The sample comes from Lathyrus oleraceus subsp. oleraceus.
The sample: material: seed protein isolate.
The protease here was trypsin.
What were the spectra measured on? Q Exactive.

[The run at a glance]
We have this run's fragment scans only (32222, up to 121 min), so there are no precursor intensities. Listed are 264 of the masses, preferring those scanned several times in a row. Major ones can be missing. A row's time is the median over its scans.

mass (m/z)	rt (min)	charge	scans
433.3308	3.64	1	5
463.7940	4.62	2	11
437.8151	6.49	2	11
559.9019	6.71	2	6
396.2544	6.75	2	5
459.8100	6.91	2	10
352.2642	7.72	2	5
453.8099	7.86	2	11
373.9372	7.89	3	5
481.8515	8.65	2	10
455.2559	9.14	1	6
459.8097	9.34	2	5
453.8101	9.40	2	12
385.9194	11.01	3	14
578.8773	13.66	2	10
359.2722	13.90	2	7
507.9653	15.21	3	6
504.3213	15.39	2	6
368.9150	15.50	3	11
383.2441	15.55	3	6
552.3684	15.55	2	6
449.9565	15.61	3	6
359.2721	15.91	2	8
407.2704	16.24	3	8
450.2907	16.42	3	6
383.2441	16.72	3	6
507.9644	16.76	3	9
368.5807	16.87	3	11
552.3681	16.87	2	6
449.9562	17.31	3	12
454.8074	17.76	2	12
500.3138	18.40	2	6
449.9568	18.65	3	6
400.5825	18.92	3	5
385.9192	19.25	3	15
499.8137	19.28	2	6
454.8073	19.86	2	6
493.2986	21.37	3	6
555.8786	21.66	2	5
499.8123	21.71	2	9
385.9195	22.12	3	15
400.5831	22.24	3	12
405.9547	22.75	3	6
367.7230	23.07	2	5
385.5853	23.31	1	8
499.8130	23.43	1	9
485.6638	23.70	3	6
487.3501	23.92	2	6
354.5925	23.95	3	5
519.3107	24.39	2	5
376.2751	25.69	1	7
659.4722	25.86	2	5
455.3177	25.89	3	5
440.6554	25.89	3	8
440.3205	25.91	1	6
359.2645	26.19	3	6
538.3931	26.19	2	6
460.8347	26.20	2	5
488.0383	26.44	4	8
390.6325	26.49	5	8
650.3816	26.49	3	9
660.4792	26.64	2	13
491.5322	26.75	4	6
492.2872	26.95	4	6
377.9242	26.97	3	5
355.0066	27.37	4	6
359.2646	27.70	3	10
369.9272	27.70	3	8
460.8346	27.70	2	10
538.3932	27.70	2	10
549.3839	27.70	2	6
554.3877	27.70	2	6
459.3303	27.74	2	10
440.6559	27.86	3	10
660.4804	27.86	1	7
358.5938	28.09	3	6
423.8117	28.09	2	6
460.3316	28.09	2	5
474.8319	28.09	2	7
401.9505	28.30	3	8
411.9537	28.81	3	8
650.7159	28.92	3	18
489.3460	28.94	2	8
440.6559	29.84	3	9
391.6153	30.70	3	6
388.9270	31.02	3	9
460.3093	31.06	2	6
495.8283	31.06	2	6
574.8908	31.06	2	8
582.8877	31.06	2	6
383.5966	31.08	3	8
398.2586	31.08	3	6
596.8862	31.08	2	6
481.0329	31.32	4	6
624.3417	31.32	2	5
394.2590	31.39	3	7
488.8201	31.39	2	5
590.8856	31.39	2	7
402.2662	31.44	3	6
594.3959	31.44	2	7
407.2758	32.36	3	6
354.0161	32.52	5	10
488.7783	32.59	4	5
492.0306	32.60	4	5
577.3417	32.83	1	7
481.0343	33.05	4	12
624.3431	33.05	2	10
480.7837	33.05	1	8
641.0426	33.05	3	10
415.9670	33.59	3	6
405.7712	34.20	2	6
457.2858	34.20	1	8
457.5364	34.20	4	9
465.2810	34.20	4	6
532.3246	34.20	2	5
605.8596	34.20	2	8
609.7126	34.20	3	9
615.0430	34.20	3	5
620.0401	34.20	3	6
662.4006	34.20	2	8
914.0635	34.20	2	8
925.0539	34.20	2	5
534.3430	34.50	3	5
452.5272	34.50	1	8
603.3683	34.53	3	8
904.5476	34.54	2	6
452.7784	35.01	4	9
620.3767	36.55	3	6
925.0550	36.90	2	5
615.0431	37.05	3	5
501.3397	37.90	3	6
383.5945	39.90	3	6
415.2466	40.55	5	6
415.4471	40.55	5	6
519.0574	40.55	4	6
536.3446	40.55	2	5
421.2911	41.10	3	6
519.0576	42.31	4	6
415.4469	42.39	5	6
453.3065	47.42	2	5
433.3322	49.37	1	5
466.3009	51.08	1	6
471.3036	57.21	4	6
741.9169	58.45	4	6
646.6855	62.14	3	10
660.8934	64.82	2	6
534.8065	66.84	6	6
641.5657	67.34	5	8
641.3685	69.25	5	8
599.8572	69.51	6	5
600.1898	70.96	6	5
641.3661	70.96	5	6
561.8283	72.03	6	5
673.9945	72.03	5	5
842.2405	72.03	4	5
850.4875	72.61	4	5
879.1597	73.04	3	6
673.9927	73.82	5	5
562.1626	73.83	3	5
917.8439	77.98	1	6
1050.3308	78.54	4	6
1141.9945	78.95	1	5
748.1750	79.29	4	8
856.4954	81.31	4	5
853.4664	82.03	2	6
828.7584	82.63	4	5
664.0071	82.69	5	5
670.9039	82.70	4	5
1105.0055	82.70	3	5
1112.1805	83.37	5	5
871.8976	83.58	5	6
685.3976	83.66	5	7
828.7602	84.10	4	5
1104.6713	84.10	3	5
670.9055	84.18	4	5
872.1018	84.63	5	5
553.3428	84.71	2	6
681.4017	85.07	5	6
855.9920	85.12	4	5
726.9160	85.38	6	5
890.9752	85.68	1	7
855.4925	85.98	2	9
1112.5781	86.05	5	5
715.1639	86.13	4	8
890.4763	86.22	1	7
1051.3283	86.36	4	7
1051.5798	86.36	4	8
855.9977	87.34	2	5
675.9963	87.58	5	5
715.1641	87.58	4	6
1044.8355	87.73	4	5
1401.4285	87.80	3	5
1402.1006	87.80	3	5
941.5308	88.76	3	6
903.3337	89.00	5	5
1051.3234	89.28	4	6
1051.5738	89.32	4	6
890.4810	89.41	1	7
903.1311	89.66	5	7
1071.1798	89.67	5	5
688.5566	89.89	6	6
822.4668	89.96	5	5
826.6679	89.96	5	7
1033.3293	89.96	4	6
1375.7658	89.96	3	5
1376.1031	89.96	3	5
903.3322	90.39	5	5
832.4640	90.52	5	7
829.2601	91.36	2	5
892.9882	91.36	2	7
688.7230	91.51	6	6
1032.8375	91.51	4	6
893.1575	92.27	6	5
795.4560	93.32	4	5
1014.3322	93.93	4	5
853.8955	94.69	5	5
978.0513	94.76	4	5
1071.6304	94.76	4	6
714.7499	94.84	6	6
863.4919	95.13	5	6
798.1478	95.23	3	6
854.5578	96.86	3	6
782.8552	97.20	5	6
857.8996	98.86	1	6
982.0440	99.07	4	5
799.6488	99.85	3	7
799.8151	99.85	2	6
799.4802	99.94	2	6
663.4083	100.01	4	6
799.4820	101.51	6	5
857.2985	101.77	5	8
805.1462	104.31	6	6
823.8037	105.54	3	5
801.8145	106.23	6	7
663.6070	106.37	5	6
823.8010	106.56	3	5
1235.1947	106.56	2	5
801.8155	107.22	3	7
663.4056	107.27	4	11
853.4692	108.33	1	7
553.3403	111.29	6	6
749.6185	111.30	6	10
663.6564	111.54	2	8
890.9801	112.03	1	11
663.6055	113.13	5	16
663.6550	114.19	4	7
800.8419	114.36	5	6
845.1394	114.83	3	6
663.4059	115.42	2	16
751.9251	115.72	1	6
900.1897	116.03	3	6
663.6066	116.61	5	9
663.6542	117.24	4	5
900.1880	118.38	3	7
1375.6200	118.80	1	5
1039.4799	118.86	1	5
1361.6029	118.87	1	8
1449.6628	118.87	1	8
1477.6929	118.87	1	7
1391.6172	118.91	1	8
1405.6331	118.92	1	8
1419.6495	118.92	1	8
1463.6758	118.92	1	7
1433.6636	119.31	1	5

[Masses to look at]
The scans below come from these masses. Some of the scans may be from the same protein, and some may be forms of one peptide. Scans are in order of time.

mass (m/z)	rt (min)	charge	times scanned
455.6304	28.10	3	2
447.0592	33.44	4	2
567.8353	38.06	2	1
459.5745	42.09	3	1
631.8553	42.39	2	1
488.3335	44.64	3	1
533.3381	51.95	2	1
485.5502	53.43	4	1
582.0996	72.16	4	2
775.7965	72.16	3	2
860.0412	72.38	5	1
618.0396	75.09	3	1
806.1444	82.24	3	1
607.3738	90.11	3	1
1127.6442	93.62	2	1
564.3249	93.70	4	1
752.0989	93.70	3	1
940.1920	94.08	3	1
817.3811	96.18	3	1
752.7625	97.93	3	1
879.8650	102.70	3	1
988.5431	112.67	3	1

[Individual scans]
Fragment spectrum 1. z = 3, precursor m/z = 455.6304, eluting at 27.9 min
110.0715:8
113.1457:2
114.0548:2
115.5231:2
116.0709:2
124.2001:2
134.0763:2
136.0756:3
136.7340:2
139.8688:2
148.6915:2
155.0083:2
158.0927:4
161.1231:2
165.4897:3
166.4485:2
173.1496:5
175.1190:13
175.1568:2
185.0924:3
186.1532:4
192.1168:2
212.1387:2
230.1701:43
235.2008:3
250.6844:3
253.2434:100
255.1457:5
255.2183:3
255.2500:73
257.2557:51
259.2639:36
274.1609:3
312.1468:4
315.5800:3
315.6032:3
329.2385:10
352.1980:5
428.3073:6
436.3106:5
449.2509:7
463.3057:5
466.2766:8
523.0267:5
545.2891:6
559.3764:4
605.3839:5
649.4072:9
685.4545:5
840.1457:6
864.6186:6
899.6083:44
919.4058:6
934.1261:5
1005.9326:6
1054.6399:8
Hits: {"(+229.16)-VVNK(+229.16)PPPR": "95%"}
From: Cytoplasmic 60S subunit biogenesis factor REI1 1 (KIW84_060892, A0A9D5A5X3)
Peaks accounted for: 899.6083 b4 | 230.1701 intact tag | 175.1190 y1 | 329.2385 b1 | 466.2766 y4 | 449.2509 y4-17 | 428.3073 b2 | 352.1980 y3-17 | 255.1457 y2-17 | 158.0927 y1-17

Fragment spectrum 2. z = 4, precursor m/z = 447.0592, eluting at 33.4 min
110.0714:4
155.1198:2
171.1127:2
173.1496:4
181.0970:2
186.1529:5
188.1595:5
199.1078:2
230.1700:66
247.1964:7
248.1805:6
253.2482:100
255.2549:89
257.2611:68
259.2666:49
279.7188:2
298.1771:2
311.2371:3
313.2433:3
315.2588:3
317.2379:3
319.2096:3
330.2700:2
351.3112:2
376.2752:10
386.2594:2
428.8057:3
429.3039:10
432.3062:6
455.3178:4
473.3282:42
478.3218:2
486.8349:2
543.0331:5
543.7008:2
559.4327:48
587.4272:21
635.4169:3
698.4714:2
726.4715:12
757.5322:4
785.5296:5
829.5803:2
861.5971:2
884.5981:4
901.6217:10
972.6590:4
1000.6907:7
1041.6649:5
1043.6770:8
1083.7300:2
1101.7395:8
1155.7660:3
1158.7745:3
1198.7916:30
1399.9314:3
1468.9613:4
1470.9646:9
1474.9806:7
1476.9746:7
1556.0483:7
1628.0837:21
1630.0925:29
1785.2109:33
Hits: {"(+229.16)-K(+229.16)PTVAK(+229.16)PK(+229.16)": "99%"}
From: H15 domain-containing protein (KIW84_043899, A0A9D4XGE6)
Peaks accounted for: 230.1700 intact tag | 559.4327 a1 | 473.3282 y2 | 1785.2109 parent | 1198.7916 y7 | 587.4272 b1 | 726.4715 int. PTVAK(+229.16) | 901.6217 y4 | 376.2752 y1 | 1101.7395 y6 | 1000.6907 y5 | 785.5296 b3 | 884.5981 b4 | 757.5322 a3 | 455.3178 y2-18 | 298.1771 int. PTV | 1083.7300 y6-18 | 478.3218 b5^2+

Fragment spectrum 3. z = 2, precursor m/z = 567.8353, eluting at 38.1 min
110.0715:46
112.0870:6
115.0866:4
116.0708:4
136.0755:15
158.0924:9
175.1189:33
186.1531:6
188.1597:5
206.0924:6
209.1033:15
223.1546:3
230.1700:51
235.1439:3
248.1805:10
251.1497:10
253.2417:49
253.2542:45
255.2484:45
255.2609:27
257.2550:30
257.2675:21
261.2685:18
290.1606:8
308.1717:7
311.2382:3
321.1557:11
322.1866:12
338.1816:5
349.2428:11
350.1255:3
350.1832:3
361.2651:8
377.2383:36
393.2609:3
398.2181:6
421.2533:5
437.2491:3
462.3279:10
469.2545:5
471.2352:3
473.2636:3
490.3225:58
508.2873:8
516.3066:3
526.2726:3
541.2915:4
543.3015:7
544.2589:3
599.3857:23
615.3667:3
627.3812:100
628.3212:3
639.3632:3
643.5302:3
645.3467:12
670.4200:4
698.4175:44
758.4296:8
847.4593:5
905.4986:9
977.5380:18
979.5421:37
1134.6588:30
Hits: {"(+229.16)-FLHAVYR": "99%"}
From: Lactoylglutathione lyase (KIW84_014886, A0A9D5BNS8)
Peaks accounted for: 627.3812 b3 | 490.3225 b2 | 230.1700 intact tag | 110.0715 H immonium | 698.4175 b4 | 377.2383 b1 | 175.1189 y1 | 1134.6588 parent | 599.3857 a3 | 209.1033 int. HA | 136.0755 Y immonium | 645.3467 y5 | 322.1866 int. LHA | 349.2428 a1 | 321.1557 y2-17 | 462.3279 a2 | 251.1497 int. LH | 158.0924 y1-17 | 758.4296 y6 | 508.2873 y4 | 308.1717 int. HAV | 112.0870 R-17 immonium | 421.2533 int. LHAV | 338.1816 y2 | 670.4200 a4 | 471.2352 int. HAVY | 437.2491 y3 | 628.3212 y5-17 | 223.1546 int. LH-28

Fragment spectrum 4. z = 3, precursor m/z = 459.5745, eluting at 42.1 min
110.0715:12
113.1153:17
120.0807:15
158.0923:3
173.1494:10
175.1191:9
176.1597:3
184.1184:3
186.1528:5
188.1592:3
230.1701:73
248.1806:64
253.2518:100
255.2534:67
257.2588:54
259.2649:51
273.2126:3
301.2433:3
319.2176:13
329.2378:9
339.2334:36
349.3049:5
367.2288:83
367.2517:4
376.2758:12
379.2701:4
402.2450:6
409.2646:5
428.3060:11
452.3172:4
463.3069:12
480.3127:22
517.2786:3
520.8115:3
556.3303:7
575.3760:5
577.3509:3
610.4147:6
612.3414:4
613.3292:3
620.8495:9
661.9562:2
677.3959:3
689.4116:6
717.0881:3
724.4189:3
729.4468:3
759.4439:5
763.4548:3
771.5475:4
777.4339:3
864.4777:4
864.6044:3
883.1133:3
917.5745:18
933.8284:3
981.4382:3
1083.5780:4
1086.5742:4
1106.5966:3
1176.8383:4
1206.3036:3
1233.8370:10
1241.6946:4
Hits: {"[+229.1629]-VVFNC[+45.9877]HQVR": "90%"}
From: BURP domain-containing protein (KIW84_060434, A0A9D5A122)
Peaks accounted for: 230.1701 intact tag | 120.0807 F immonium | 110.0715 H immonium | 428.3060 b2 | 175.1191 y1 | 329.2378 b1 | 689.4116 b4 | 402.2450 y3 | 575.3760 b3 | 301.2433 a1 | 158.0923 y1-17

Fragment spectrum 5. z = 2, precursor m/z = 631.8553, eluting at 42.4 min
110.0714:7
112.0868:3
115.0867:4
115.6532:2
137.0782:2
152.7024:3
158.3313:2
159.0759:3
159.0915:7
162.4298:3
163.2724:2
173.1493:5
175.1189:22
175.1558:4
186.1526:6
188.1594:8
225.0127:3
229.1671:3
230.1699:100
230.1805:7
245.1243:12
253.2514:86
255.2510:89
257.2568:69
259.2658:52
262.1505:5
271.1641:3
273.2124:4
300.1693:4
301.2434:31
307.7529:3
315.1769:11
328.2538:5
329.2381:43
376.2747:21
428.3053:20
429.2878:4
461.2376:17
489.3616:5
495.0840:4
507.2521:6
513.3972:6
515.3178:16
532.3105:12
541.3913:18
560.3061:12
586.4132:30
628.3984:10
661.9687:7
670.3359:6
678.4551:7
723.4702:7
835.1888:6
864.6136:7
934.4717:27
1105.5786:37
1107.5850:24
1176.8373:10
Hits: {"(+229.16)-VWLQSGTSR": "98%"}
From: alpha-1,2-Mannosidase (KIW84_015077, A0A9D5H091)
Peaks accounted for: 230.1699 intact tag | 329.2381 b1 | 301.2434 a1 | 934.4717 y8 | 175.1189 y1 | 515.3178 b2 | 245.1243 y2-17 | 628.3984 b3 | 159.0915 W immonium | 507.2521 y5 | 262.1505 y2 | 112.0868 R-17 immonium

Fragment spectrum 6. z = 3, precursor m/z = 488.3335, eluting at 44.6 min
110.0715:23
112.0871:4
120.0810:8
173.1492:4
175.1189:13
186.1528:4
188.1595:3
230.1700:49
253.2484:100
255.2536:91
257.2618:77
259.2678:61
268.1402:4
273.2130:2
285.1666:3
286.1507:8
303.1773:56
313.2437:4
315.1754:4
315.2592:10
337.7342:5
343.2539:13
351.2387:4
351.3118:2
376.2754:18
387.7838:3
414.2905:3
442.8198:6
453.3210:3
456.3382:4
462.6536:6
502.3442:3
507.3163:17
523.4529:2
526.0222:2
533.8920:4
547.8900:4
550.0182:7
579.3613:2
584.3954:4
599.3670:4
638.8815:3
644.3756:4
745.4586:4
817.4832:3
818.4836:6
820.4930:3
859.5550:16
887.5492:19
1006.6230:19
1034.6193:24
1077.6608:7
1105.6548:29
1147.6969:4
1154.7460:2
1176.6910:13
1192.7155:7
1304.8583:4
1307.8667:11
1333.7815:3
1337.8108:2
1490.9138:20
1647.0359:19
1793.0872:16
Hits: {"(+229.16)-AIIK(+229.16)PLPPR": "85%", "(+229.16)-IAIK(+229.16)PLPPR": "5%"}
From: Cytoplasmic 60S subunit biogenesis factor REI1 1 (KIW84_060892, A0A9D5A5X3)
Peaks accounted for under the best match: 230.1700 intact tag | 175.1189 y1 | 442.8198 b4^2+ | 547.8900 b6^2+ | 112.0871 R-17 immonium | 414.2905 b2 | 579.3613 y5 | 273.2130 a1

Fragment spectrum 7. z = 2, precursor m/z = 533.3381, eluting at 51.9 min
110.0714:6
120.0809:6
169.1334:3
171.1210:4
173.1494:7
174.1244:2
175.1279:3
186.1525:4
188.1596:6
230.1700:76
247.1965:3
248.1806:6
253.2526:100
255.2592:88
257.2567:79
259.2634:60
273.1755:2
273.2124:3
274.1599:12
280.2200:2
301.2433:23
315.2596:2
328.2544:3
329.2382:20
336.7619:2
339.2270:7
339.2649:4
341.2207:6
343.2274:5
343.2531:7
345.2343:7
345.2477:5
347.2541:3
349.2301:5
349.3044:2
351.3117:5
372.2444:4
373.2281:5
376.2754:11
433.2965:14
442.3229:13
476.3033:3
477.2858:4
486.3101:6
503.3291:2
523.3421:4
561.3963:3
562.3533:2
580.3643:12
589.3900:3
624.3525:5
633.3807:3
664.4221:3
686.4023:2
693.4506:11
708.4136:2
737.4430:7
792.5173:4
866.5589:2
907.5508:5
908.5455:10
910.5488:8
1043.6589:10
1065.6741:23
Hits: unidentified

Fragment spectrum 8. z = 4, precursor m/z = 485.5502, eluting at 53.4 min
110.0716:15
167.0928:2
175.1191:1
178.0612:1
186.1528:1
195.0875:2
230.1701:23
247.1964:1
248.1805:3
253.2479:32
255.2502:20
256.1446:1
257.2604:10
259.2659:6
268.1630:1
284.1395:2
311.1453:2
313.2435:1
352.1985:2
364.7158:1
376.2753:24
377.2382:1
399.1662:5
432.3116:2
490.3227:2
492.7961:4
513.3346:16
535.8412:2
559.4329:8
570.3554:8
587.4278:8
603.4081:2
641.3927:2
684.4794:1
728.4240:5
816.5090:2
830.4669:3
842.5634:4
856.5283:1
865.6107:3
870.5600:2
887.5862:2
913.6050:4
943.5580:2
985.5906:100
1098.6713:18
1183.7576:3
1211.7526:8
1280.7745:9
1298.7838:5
Hits: {"(+229.16)-K(+229.16)PWDLLSAGHK(+229.16)": "99%"}
From: methionine--tRNA ligase (KIW84_073848, A0A9D4ZZL0)
Peaks accounted for: 985.5906 b4 | 376.2753 y1 | 230.1701 intact tag | 1098.6713 b5 | 513.3346 y2 | 110.0716 H immonium | 1280.7745 b7-18 | 587.4278 b1 | 570.3554 y3 | 559.4329 a1 | 1211.7526 b6 | 399.1662 int. PWD | 1298.7838 b7 | 728.4240 y5 | 842.5634 a3 | 1183.7576 a6 | 195.0875 int. GH | 870.5600 b3 | 641.3927 y4 | 167.0928 int. GH-28 | 284.1395 int. PW | 684.4794 b2 | 364.7158 y5^2+ | 256.1446 int. PW-28

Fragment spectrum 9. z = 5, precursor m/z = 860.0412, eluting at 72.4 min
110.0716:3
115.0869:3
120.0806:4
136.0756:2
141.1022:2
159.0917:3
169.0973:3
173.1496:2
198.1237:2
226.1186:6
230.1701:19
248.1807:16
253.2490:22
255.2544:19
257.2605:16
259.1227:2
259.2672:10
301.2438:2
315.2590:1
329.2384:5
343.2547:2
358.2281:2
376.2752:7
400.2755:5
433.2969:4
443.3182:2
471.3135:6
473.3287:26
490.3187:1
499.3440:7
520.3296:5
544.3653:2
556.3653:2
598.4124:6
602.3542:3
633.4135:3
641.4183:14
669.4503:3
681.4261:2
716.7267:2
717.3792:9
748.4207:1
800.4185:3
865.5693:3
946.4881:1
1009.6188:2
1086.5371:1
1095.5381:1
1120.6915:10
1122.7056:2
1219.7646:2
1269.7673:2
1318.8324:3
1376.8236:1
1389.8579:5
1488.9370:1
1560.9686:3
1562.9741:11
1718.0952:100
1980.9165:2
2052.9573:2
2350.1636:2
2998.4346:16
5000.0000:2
Hits: unassigned

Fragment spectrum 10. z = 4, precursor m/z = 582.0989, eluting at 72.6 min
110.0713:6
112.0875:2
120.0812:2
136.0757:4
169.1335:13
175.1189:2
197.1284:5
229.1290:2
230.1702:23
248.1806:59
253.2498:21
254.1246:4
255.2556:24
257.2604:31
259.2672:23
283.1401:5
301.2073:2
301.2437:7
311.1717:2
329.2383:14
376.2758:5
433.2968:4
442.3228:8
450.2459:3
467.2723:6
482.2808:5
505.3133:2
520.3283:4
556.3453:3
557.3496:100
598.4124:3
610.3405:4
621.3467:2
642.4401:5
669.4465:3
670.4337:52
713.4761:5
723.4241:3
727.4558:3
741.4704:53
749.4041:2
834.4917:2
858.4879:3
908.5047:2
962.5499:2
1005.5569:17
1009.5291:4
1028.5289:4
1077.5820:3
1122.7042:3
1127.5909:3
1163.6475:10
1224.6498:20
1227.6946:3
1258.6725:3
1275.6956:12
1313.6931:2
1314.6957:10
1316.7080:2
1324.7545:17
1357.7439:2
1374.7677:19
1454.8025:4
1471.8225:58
Hits: {"(+229.16)-DLVLGK(+229.16)EVVNHTEGK(+229.16)": "40%"}
Peaks accounted for: 557.3496 b3 | 670.4337 b4 | 230.1702 intact tag | 1224.6498 y9-17 | 110.0713 H immonium | 642.4401 a4 | 376.2758 y1 | 433.2968 y2 | 450.2459 int. VVNH | 727.4558 b5

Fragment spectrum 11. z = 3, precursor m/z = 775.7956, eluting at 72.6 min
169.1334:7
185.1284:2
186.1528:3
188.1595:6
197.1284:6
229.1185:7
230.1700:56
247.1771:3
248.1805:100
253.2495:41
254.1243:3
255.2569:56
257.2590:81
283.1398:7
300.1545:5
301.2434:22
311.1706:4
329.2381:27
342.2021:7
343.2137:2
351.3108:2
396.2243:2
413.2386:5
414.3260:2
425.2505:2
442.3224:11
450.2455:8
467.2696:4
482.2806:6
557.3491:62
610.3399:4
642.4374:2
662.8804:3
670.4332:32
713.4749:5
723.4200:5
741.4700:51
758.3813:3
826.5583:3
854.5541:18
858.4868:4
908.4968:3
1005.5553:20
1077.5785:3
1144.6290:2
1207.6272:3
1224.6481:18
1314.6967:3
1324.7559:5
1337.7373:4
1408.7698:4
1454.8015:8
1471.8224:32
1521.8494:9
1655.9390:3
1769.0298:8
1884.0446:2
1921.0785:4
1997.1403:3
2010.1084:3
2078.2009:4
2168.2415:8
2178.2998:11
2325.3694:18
Hits: no confident match

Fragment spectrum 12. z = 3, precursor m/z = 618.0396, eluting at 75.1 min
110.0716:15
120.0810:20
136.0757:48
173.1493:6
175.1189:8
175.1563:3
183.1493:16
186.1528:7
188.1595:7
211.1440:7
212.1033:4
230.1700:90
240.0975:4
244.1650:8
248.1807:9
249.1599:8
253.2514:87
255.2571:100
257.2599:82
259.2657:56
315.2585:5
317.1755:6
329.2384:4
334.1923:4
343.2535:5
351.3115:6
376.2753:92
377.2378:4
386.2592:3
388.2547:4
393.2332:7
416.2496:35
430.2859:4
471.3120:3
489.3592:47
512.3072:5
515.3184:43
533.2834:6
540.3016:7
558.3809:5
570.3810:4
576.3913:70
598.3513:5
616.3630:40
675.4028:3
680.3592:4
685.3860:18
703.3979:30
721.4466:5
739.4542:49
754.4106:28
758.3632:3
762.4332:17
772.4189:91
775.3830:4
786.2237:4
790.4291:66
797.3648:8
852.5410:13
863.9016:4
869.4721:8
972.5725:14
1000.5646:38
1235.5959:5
Hits: {"(+229.16)-WVTSSPIIYSLK(+229.16)": "99%"}
From: Leucine-rich repeat-containing N-terminal plant-type domain-containing protein (KIW84_056461, A0A9D5AJQ2)
Peaks accounted for: 376.2753 y1 | 772.4189 b5-18 | 230.1700 intact tag | 576.3913 y3 | 790.4291 b5 | 739.4542 y4 | 136.0757 Y immonium | 489.3592 y2 | 515.3184 b2 | 616.3630 b3 | 1000.5646 b7 | 416.2496 b1 | 703.3979 b4 | 685.3860 b4-18 | 762.4332 a5 | 183.1493 int. PI-28 | 972.5725 a7 | 852.5410 y5 | 869.4721 b6-18 | 211.1440 int. PI | 598.3513 b3-18 | 558.3809 y3-18 | 721.4466 y4-18 | 388.2547 a1 | 675.4028 a4

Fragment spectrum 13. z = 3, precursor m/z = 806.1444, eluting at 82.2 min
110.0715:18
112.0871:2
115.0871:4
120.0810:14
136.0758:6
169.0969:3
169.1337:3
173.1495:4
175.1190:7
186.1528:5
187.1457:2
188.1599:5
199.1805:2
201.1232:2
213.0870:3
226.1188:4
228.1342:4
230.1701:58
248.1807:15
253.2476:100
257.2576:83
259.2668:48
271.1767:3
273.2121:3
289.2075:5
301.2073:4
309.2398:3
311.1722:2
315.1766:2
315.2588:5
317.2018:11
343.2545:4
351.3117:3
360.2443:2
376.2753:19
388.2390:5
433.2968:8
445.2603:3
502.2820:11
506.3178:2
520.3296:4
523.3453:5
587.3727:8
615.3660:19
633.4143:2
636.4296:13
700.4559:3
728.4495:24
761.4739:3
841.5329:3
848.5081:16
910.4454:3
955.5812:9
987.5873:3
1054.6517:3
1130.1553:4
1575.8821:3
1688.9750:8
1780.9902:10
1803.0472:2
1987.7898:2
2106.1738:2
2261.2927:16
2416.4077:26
Hits: {"(+229.16)-SAGGLLIGGVLNMRPDLFK(+229.16)": "99%"}
From: Prolyl endopeptidase (KIW84_066336, A0A9D5ABH3)
Peaks accounted for: 230.1701 intact tag | 2416.4077 parent | 728.4495 b6 | 376.2753 y1 | 615.3660 b5 | 848.5081 y5 | 120.0810 F immonium | 636.4296 y3 | 502.2820 b4 | 317.2018 b1 | 1780.9902 b16 | 955.5812 b9 | 587.3727 a5 | 1688.9750 y13 | 289.2075 a1 | 523.3453 y2 | 388.2390 b2 | 228.1342 int. GGL | 1054.6517 b10 | 445.2603 b3 | 841.5329 b7 | 700.4559 a6 | 1575.8821 y12 | 987.5873 y6-17 | 112.0871 R-17 immonium | 360.2443 a2 | 506.3178 y2-17

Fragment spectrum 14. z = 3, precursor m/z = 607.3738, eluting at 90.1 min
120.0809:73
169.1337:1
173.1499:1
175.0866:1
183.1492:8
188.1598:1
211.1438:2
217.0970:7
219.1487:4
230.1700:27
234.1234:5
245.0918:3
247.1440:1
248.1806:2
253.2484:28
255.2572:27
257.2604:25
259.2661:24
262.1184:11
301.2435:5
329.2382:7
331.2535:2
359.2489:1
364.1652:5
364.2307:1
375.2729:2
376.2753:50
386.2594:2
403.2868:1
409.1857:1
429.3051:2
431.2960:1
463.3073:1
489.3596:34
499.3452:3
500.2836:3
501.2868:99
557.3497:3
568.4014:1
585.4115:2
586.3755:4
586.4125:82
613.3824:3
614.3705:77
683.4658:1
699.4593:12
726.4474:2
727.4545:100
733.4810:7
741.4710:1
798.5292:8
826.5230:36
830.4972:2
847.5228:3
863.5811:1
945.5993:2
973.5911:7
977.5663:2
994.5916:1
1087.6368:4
Hits: {"(+229.16)-VGDILVFNFPLK(+229.16)": "99%"}
From: Phytocyanin domain-containing protein (KIW84_041309, A0A9D5ARE5)
Peaks accounted for: 727.4545 b5 | 501.2868 b3 | 586.4125 y3 | 614.3705 b4 | 120.0809 F immonium | 376.2753 y1 | 826.5230 b6 | 489.3596 y2 | 230.1700 intact tag | 699.4593 a5 | 262.1184 int. FN | 183.1492 int. PL-28 | 798.5292 a6 | 329.2382 b1 | 733.4810 y4 | 973.5911 b7 | 234.1234 int. FN-28 | 301.2435 a1 | 1087.6368 b8 | 586.3755 a4 | 219.1487 int. VF-28 | 847.5228 y5 | 830.4972 y5-17 | 386.2594 b2 | 977.5663 y6-17 | 211.1438 int. PL | 945.5993 a7 | 568.4014 y3-18 | 247.1440 int. VF | 994.5916 y6 | 409.1857 int. FNF | 359.2489 y1-17

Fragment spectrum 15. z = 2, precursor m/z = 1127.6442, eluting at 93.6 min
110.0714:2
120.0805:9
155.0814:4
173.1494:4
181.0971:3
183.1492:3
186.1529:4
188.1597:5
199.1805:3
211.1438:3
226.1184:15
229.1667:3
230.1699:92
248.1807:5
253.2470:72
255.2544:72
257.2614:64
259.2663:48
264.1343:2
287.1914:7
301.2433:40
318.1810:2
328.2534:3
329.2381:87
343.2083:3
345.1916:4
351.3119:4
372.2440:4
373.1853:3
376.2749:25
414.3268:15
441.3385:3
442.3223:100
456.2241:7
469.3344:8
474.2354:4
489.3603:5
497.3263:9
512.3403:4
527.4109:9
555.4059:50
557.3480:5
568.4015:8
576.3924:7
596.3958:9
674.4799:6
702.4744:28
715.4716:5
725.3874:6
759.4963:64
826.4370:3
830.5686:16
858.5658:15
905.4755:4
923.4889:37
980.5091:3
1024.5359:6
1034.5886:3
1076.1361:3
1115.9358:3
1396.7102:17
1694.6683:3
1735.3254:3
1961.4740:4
Hits: {"[+229.1629]-VIIFGVPGAFTPTC[+45.9877]SLK[+229.1629]": "90%"}
From: Glutaredoxin-dependent peroxiredoxin (KIW84_011122, A0A9D4YLS3)
Peaks accounted for: 442.3223 b2 | 230.1699 intact tag | 329.2381 b1 | 759.4963 b5 | 555.4059 b3 | 301.2433 a1 | 923.4889 y6 | 702.4744 b4 | 376.2749 y1 | 1396.7102 y11 | 830.5686 a6 | 414.3268 a2 | 226.1184 int. PGA | 858.5658 b6 | 527.4109 a3 | 120.0805 F immonium | 576.3924 y3 | 725.3874 y4 | 674.4799 a4 | 1024.5359 y7 | 489.3603 y2 | 474.2354 int. PGAFT | 905.4755 y6-18 | 155.0814 int. PG | 373.1853 int. PGAF | 826.4370 y5 | 318.1810 int. IFG

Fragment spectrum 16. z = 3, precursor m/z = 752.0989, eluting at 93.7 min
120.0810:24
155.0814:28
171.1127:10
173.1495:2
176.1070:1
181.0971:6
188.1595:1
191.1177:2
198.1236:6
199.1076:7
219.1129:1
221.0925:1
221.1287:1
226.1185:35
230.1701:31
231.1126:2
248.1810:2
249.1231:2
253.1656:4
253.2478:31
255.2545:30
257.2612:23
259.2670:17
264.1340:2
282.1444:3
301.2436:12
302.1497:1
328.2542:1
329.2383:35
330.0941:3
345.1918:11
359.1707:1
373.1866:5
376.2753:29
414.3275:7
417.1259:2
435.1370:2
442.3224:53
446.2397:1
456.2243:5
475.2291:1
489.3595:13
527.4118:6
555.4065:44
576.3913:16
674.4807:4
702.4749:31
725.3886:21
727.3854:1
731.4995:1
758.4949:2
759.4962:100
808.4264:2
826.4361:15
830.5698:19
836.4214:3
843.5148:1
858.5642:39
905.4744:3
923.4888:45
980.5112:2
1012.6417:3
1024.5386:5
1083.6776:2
Same neutral mass as scan 15, in a different charge state and at about the same time. Recurring here: scan 15's b6, y1, y2, y3, y4, y5, y6 and y7.
Hits: {"[+229.1629]-VIIFGVPGAFTPTC[+45.9877]SLK[+229.1629]": "90%"}
From: Glutaredoxin-dependent peroxiredoxin (KIW84_011122, A0A9D4YLS3)
Peaks accounted for: 759.4962 b5 | 442.3224 b2 | 923.4888 y6 | 555.4065 b3 | 858.5642 b6 | 226.1185 int. PGA | 329.2383 b1 | 702.4749 b4 | 230.1701 intact tag | 376.2753 y1 | 155.0814 int. PG | 120.0810 F immonium | 725.3886 y4 | 830.5698 a6 | 576.3913 y3 | 826.4361 y5 | 489.3595 y2 | 301.2436 a1 | 171.1127 int. TP-28 | 199.1076 int. TP | 414.3275 a2 | 527.4118 a3 | 181.0971 int. TP-18 | 373.1866 int. PGAF | 1024.5386 y7 | 674.4807 a4 | 1012.6417 b8 | 905.4744 y6-18 | 249.1231 int. FT | 231.1126 int. FT-18 | 191.1177 int. AF-28 | 435.1370 int. PTC[+45.9877]S | 1083.6776 b9 | 808.4264 y5-18 | 221.1287 int. FT-28 | 219.1129 int. AF | 731.4995 a5

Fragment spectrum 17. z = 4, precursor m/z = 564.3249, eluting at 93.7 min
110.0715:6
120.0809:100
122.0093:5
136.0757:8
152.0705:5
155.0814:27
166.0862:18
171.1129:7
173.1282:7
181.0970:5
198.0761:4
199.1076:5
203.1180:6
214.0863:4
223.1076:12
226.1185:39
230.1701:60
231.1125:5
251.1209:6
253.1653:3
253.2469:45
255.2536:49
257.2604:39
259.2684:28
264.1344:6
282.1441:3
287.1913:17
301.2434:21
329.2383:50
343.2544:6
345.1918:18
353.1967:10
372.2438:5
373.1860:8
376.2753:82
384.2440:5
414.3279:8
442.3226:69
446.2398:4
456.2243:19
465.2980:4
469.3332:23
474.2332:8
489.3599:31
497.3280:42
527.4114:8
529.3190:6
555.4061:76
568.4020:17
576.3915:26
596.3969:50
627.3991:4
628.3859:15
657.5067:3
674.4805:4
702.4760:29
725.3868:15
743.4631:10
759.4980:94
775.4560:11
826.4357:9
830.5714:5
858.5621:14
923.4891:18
Same neutral mass as scan 15, at another charge and at about the same time. Recurring here: that scan's b5, b6, y1, y2, y3, y4, y5 and y6.
Hits: {"[+229.1629]-VIIFGVPGAFTPTC[+45.9877]SLK[+229.1629]": "90%"}
From: Glutaredoxin-dependent peroxiredoxin (KIW84_011122, A0A9D4YLS3)
Peaks accounted for: 120.0809 F immonium | 759.4980 b5 | 376.2753 y1 | 555.4061 b3 | 442.3226 b2 | 230.1701 intact tag | 329.2383 b1 | 226.1185 int. PGA | 489.3599 y2 | 702.4760 b4 | 155.0814 int. PG | 576.3915 y3 | 301.2434 a1 | 923.4891 y6 | 725.3868 y4 | 858.5621 b6 | 826.4357 y5 | 474.2332 int. PGAFT | 414.3279 a2 | 373.1860 int. PGAF | 527.4114 a3 | 171.1129 int. TP-28 | 830.5714 a6 | 181.0970 int. TP-18 | 199.1076 int. TP | 674.4805 a4

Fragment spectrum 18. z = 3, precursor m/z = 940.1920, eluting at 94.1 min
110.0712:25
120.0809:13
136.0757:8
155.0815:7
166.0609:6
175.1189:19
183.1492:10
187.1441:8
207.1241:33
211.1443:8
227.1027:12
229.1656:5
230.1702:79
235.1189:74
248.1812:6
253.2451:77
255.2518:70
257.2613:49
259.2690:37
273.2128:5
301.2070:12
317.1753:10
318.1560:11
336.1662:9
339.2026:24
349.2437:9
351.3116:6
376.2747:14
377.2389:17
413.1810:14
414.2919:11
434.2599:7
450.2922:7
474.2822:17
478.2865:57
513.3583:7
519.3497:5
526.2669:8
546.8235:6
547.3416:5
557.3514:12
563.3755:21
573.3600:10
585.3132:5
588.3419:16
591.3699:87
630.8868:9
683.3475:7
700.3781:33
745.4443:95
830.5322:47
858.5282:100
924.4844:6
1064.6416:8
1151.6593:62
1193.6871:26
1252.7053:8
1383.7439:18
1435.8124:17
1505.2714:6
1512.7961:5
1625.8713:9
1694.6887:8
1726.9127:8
Hits: {"(+229.16)-FTIPGLPHTIEMTPLQIPEWLR": "99%"}
From: Soyasapogenol B glucuronide galactosyltransferase (KIW84_034063, A0A9D4XXG2)
Peaks accounted for: 858.5282 b6 | 745.4443 b5 | 591.3699 b3 | 230.1702 intact tag | 235.1189 int. PH | 1151.6593 y9 | 478.2865 b2 | 830.5322 a6 | 700.3781 y5 | 207.1241 int. PH-28 | 1193.6871 b9 | 110.0712 H immonium | 339.2026 int. PLQ | 563.3755 a3 | 175.1189 y1 | 1383.7439 y11 | 377.2389 b1 | 474.2822 y3 | 1435.8124 b11 | 588.3419 b9-18^2+ | 413.1810 int. PEW | 120.0809 F immonium | 227.1027 int. PE | 318.1560 int. PHT-18 | 573.3600 b3-18 | 183.1492 int. IP-28 | 1625.8713 y13 | 349.2437 a1 | 336.1662 int. PHT | 1726.9127 y14 | 211.1443 int. IP | 1252.7053 y10 | 526.2669 int. IPEW | 155.0815 int. PG | 450.2922 a2 | 683.3475 y5-17 | 546.8235 b8^2+ | 585.3132 y4-18 | 1512.7961 y12

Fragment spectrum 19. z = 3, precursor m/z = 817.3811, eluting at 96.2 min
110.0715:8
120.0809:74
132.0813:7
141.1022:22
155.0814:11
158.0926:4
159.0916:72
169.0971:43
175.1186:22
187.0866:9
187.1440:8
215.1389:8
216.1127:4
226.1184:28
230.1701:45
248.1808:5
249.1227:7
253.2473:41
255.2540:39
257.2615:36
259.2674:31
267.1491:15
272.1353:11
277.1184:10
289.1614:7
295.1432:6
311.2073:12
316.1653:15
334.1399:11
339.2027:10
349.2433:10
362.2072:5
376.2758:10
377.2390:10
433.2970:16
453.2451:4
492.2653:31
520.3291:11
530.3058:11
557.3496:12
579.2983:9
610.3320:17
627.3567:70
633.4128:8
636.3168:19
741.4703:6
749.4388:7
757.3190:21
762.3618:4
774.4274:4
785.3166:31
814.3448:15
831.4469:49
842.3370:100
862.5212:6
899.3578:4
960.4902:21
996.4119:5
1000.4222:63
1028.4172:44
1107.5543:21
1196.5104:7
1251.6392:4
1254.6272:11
Hits: {"[+229.1629]-FDSGC[+45.9877]GWPAFFEGFPGAINR": "90%"}
From: Peptide-methionine (R)-S-oxide reductase (KIW84_014995, A0A9D5H0B9)
Peaks accounted for: 842.3370 b6 | 120.0809 F immonium | 159.0916 W immonium | 627.3567 y6 | 1000.4222 a7 | 831.4469 y8 | 230.1701 intact tag | 1028.4172 b7 | 169.0971 int. PA | 492.2653 b2 | 785.3166 b5 | 226.1184 int. PGA | 141.1022 int. PA-28 | 175.1186 y1 | 960.4902 y9 | 1107.5543 y10 | 757.3190 a5 | 636.3168 b4 | 610.3320 y6-17 | 267.1491 int. FF-28 | 316.1653 int. PAF | 814.3448 a6 | 530.3058 y5 | 155.0814 int. PG | 1254.6272 y11 | 334.1399 int. FEG | 272.1353 y2-17 | 339.2027 int. PGAI | 277.1184 int. FE | 349.2433 a1 | 377.2390 b1 | 579.2983 b3 | 249.1227 int. FE-28 | 1196.5104 b9 | 289.1614 y2 | 295.1432 int. FF | 158.0926 y1-17 | 774.4274 y7 | 453.2451 int. PGAIN

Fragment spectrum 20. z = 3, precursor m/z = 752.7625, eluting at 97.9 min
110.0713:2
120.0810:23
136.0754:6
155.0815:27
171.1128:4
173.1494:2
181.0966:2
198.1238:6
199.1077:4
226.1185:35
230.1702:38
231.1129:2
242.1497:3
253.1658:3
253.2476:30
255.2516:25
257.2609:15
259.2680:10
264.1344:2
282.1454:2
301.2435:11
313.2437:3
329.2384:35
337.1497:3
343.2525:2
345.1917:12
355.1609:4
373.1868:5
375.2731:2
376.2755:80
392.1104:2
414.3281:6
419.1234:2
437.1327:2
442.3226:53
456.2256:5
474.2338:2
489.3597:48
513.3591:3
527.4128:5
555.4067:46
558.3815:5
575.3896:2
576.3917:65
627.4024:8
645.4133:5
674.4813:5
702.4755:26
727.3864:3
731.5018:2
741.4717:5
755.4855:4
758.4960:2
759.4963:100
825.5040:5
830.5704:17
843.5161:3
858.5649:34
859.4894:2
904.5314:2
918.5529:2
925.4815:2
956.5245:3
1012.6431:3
Hits: {"[+229.1629]-VIIFGVPGAFTPTC[+47.9847]SLK[+229.1629]": "40%"}
From: Glutaredoxin-dependent peroxiredoxin (KIW84_011122, A0A9D4YLS3), if the peptide is right
Peaks accounted for: 759.4963 b5 | 376.2755 y1 | 576.3917 y3 | 442.3226 b2 | 489.3597 y2 | 555.4067 b3 | 230.1702 intact tag | 329.2384 b1 | 226.1185 int. PGA | 858.5649 b6 | 155.0815 int. PG | 702.4755 b4 | 120.0810 F immonium | 830.5704 a6 | 301.2435 a1 | 414.3281 a2 | 558.3815 y3-18 | 527.4128 a3 | 674.4813 a4 | 373.1868 int. PGAF | 199.1077 int. TP | 171.1128 int. TP-28 | 727.3864 y4 | 1012.6431 b8 | 925.4815 y6 | 437.1327 int. PTC[+47.9847]S | 181.0966 int. TP-18 | 474.2338 int. PGAFT | 731.5018 a5

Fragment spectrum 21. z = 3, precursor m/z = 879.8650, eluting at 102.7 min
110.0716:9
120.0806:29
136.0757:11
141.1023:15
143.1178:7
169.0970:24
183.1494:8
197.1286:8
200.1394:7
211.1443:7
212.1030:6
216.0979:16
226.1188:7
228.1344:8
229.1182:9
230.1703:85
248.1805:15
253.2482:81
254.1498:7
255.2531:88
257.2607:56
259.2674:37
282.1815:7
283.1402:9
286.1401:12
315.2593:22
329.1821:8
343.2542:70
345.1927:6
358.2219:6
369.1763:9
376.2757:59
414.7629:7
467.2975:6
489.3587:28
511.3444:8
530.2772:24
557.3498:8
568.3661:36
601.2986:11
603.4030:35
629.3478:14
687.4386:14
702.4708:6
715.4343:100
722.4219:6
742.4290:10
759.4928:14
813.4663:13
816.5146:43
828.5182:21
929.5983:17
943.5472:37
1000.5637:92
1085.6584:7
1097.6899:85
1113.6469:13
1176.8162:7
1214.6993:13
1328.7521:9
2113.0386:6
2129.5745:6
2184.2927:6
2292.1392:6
Hits: {"(+229.16)-IPAGFLDGITNIVPALGGVNLK(+229.16)": "99%"}
From: Isocitrate lyase (KIW84_036284, A0A9D4Y552)
Peaks accounted for: 715.4343 b5 | 1000.5637 b8 | 230.1703 intact tag | 1097.6899 y9 | 343.2542 b1 | 376.2757 y1 | 816.5146 y6 | 943.5472 b7 | 568.3661 b4 | 603.4030 y3 | 120.0806 F immonium | 489.3587 y2 | 169.0970 int. PA | 315.2593 a1 | 828.5182 b6 | 929.5983 y7 | 216.0979 int. TN | 141.1023 int. PA-28 | 759.4928 y5 | 687.4386 a5 | 1113.6469 b9 | 1214.6993 b10 | 286.1401 int. LDG | 601.2986 int. PAGFLD | 1328.7521 b11 | 229.1182 int. LD | 511.3444 b3 | 228.1344 int. NI | 329.1821 int. ITN | 197.1286 int. VP | 1085.6584 a9 | 226.1188 int. PAG | 282.1815 int. PAL | 200.1394 int. NI-28 | 702.4708 y4

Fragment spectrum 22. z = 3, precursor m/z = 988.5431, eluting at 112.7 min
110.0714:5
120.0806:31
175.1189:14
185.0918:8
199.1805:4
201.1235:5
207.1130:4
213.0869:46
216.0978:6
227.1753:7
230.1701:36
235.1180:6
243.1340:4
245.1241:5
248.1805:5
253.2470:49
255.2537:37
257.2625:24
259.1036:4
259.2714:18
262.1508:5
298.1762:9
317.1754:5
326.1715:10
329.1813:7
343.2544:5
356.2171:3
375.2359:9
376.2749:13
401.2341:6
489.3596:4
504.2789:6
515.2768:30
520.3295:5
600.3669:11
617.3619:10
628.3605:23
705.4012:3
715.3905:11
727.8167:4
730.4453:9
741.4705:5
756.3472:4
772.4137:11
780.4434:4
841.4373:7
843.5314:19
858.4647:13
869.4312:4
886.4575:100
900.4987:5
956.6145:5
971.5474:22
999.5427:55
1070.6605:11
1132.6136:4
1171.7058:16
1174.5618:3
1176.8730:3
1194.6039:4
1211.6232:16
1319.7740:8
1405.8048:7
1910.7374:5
Hits: {"(+229.16)-GNNLSGNIPDIFSSFTNLIILELSR": "99%"}
From: Leucine-rich repeat-containing N-terminal plant-type domain-containing protein (KIW84_056461, A0A9D5AJQ2)
Peaks accounted for: 886.4575 b7 | 999.5427 b8 | 213.0869 int. PD | 230.1701 intact tag | 120.0806 F immonium | 515.2768 b3 | 628.3605 b4 | 971.5474 a8 | 843.5314 y7 | 1171.7058 y10 | 1211.6232 b10 | 175.1189 y1 | 858.4647 a7 | 600.3669 a4 | 715.3905 b5 | 772.4137 b6 | 1070.6605 y9 | 326.1715 int. IPD | 617.3619 y5 | 730.4453 y6 | 375.2359 y3 | 185.0918 int. PD-28 | 1405.8048 y12 | 329.1813 int. TNL | 227.1753 int. LI | 216.0978 int. TN | 401.2341 b2 | 504.2789 y4 | 262.1508 y2 | 201.1235 int. LS | 245.1241 y2-17 | 956.6145 y8 | 869.4312 b7-17 | 259.1036 int. SGN | 199.1805 int. LI-28 | 1194.6039 b10-17 | 243.1340 int. LE | 356.2171 int. ILE

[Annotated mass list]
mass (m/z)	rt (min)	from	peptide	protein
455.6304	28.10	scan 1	(+229.16)-VVNK(+229.16)PPPR	Cytoplasmic 60S subunit biogenesis factor REI1 1 (A0A9D5A5X3)
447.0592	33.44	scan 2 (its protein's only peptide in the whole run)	(+229.16)-K(+229.16)PTVAK(+229.16)PK(+229.16)	H15 domain-containing protein (A0A9D4XGE6) (rests on one peptide)
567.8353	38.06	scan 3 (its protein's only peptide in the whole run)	(+229.16)-FLHAVYR	Lactoylglutathione lyase (A0A9D5BNS8) (rests on one peptide)
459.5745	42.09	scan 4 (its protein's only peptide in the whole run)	[+229.1629]-VVFNC[+45.9877]HQVR	BURP domain-containing protein (A0A9D5A122) (rests on one peptide)
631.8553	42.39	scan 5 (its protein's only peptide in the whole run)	(+229.16)-VWLQSGTSR	alpha-1,2-Mannosidase (A0A9D5H091) (rests on one peptide)
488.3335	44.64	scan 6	(+229.16)-AIIK(+229.16)PLPPR	Cytoplasmic 60S subunit biogenesis factor REI1 1 (A0A9D5A5X3)
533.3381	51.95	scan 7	unknown	-
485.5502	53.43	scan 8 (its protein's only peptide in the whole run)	(+229.16)-K(+229.16)PWDLLSAGHK(+229.16)	methionine--tRNA ligase (A0A9D4ZZL0) (rests on one peptide)
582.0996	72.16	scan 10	(+229.16)-DLVLGK(+229.16)EVVNHTEGK(+229.16) (only a guess)	-
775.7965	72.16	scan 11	unknown	-
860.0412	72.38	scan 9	unknown	-
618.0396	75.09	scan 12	(+229.16)-WVTSSPIIYSLK(+229.16)	Leucine-rich repeat-containing N-terminal plant-type domain-containing protein (A0A9D5AJQ2)
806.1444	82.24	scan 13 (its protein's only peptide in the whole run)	(+229.16)-SAGGLLIGGVLNMRPDLFK(+229.16)	Prolyl endopeptidase (A0A9D5ABH3) (rests on one peptide)
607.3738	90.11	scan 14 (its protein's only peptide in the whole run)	(+229.16)-VGDILVFNFPLK(+229.16)	Phytocyanin domain-containing protein (A0A9D5ARE5) (rests on one peptide)
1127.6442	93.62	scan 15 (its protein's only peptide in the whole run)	[+229.1629]-VIIFGVPGAFTPTC[+45.9877]SLK[+229.1629]	Glutaredoxin-dependent peroxiredoxin (A0A9D4YLS3) (rests on one peptide)
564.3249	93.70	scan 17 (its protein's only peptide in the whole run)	[+229.1629]-VIIFGVPGAFTPTC[+45.9877]SLK[+229.1629]	Glutaredoxin-dependent peroxiredoxin (A0A9D4YLS3) (rests on one peptide)
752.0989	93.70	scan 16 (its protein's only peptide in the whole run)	[+229.1629]-VIIFGVPGAFTPTC[+45.9877]SLK[+229.1629]	Glutaredoxin-dependent peroxiredoxin (A0A9D4YLS3) (rests on one peptide)
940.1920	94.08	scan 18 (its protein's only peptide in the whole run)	(+229.16)-FTIPGLPHTIEMTPLQIPEWLR	Soyasapogenol B glucuronide galactosyltransferase (A0A9D4XXG2) (rests on one peptide)
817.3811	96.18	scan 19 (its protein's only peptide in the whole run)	[+229.1629]-FDSGC[+45.9877]GWPAFFEGFPGAINR	Peptide-methionine (R)-S-oxide reductase (A0A9D5H0B9) (rests on one peptide)
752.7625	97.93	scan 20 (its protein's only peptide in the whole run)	[+229.1629]-VIIFGVPGAFTPTC[+47.9847]SLK[+229.1629] (only a guess)	Glutaredoxin-dependent peroxiredoxin (A0A9D4YLS3), if the peptide is right (rests on one peptide)
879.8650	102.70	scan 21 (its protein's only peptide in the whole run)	(+229.16)-IPAGFLDGITNIVPALGGVNLK(+229.16)	Isocitrate lyase (A0A9D4Y552) (rests on one peptide)
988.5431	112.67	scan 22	(+229.16)-GNNLSGNIPDIFSSFTNLIILELSR	Leucine-rich repeat-containing N-terminal plant-type domain-containing protein (A0A9D5AJQ2)

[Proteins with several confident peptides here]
- Scans 1 and 6: 2 peptides of Cytoplasmic 60S subunit biogenesis factor REI1 1 (KIW84_060892, A0A9D5A5X3). These scans cover residues 162-178 of its 459 residues.
- Scans 12 and 22: 2 peptides of Leucine-rich repeat-containing N-terminal plant-type domain-containing protein (KIW84_056461, A0A9D5AJQ2). These scans cover residues 221-245 and 351-362 of its 491 residues.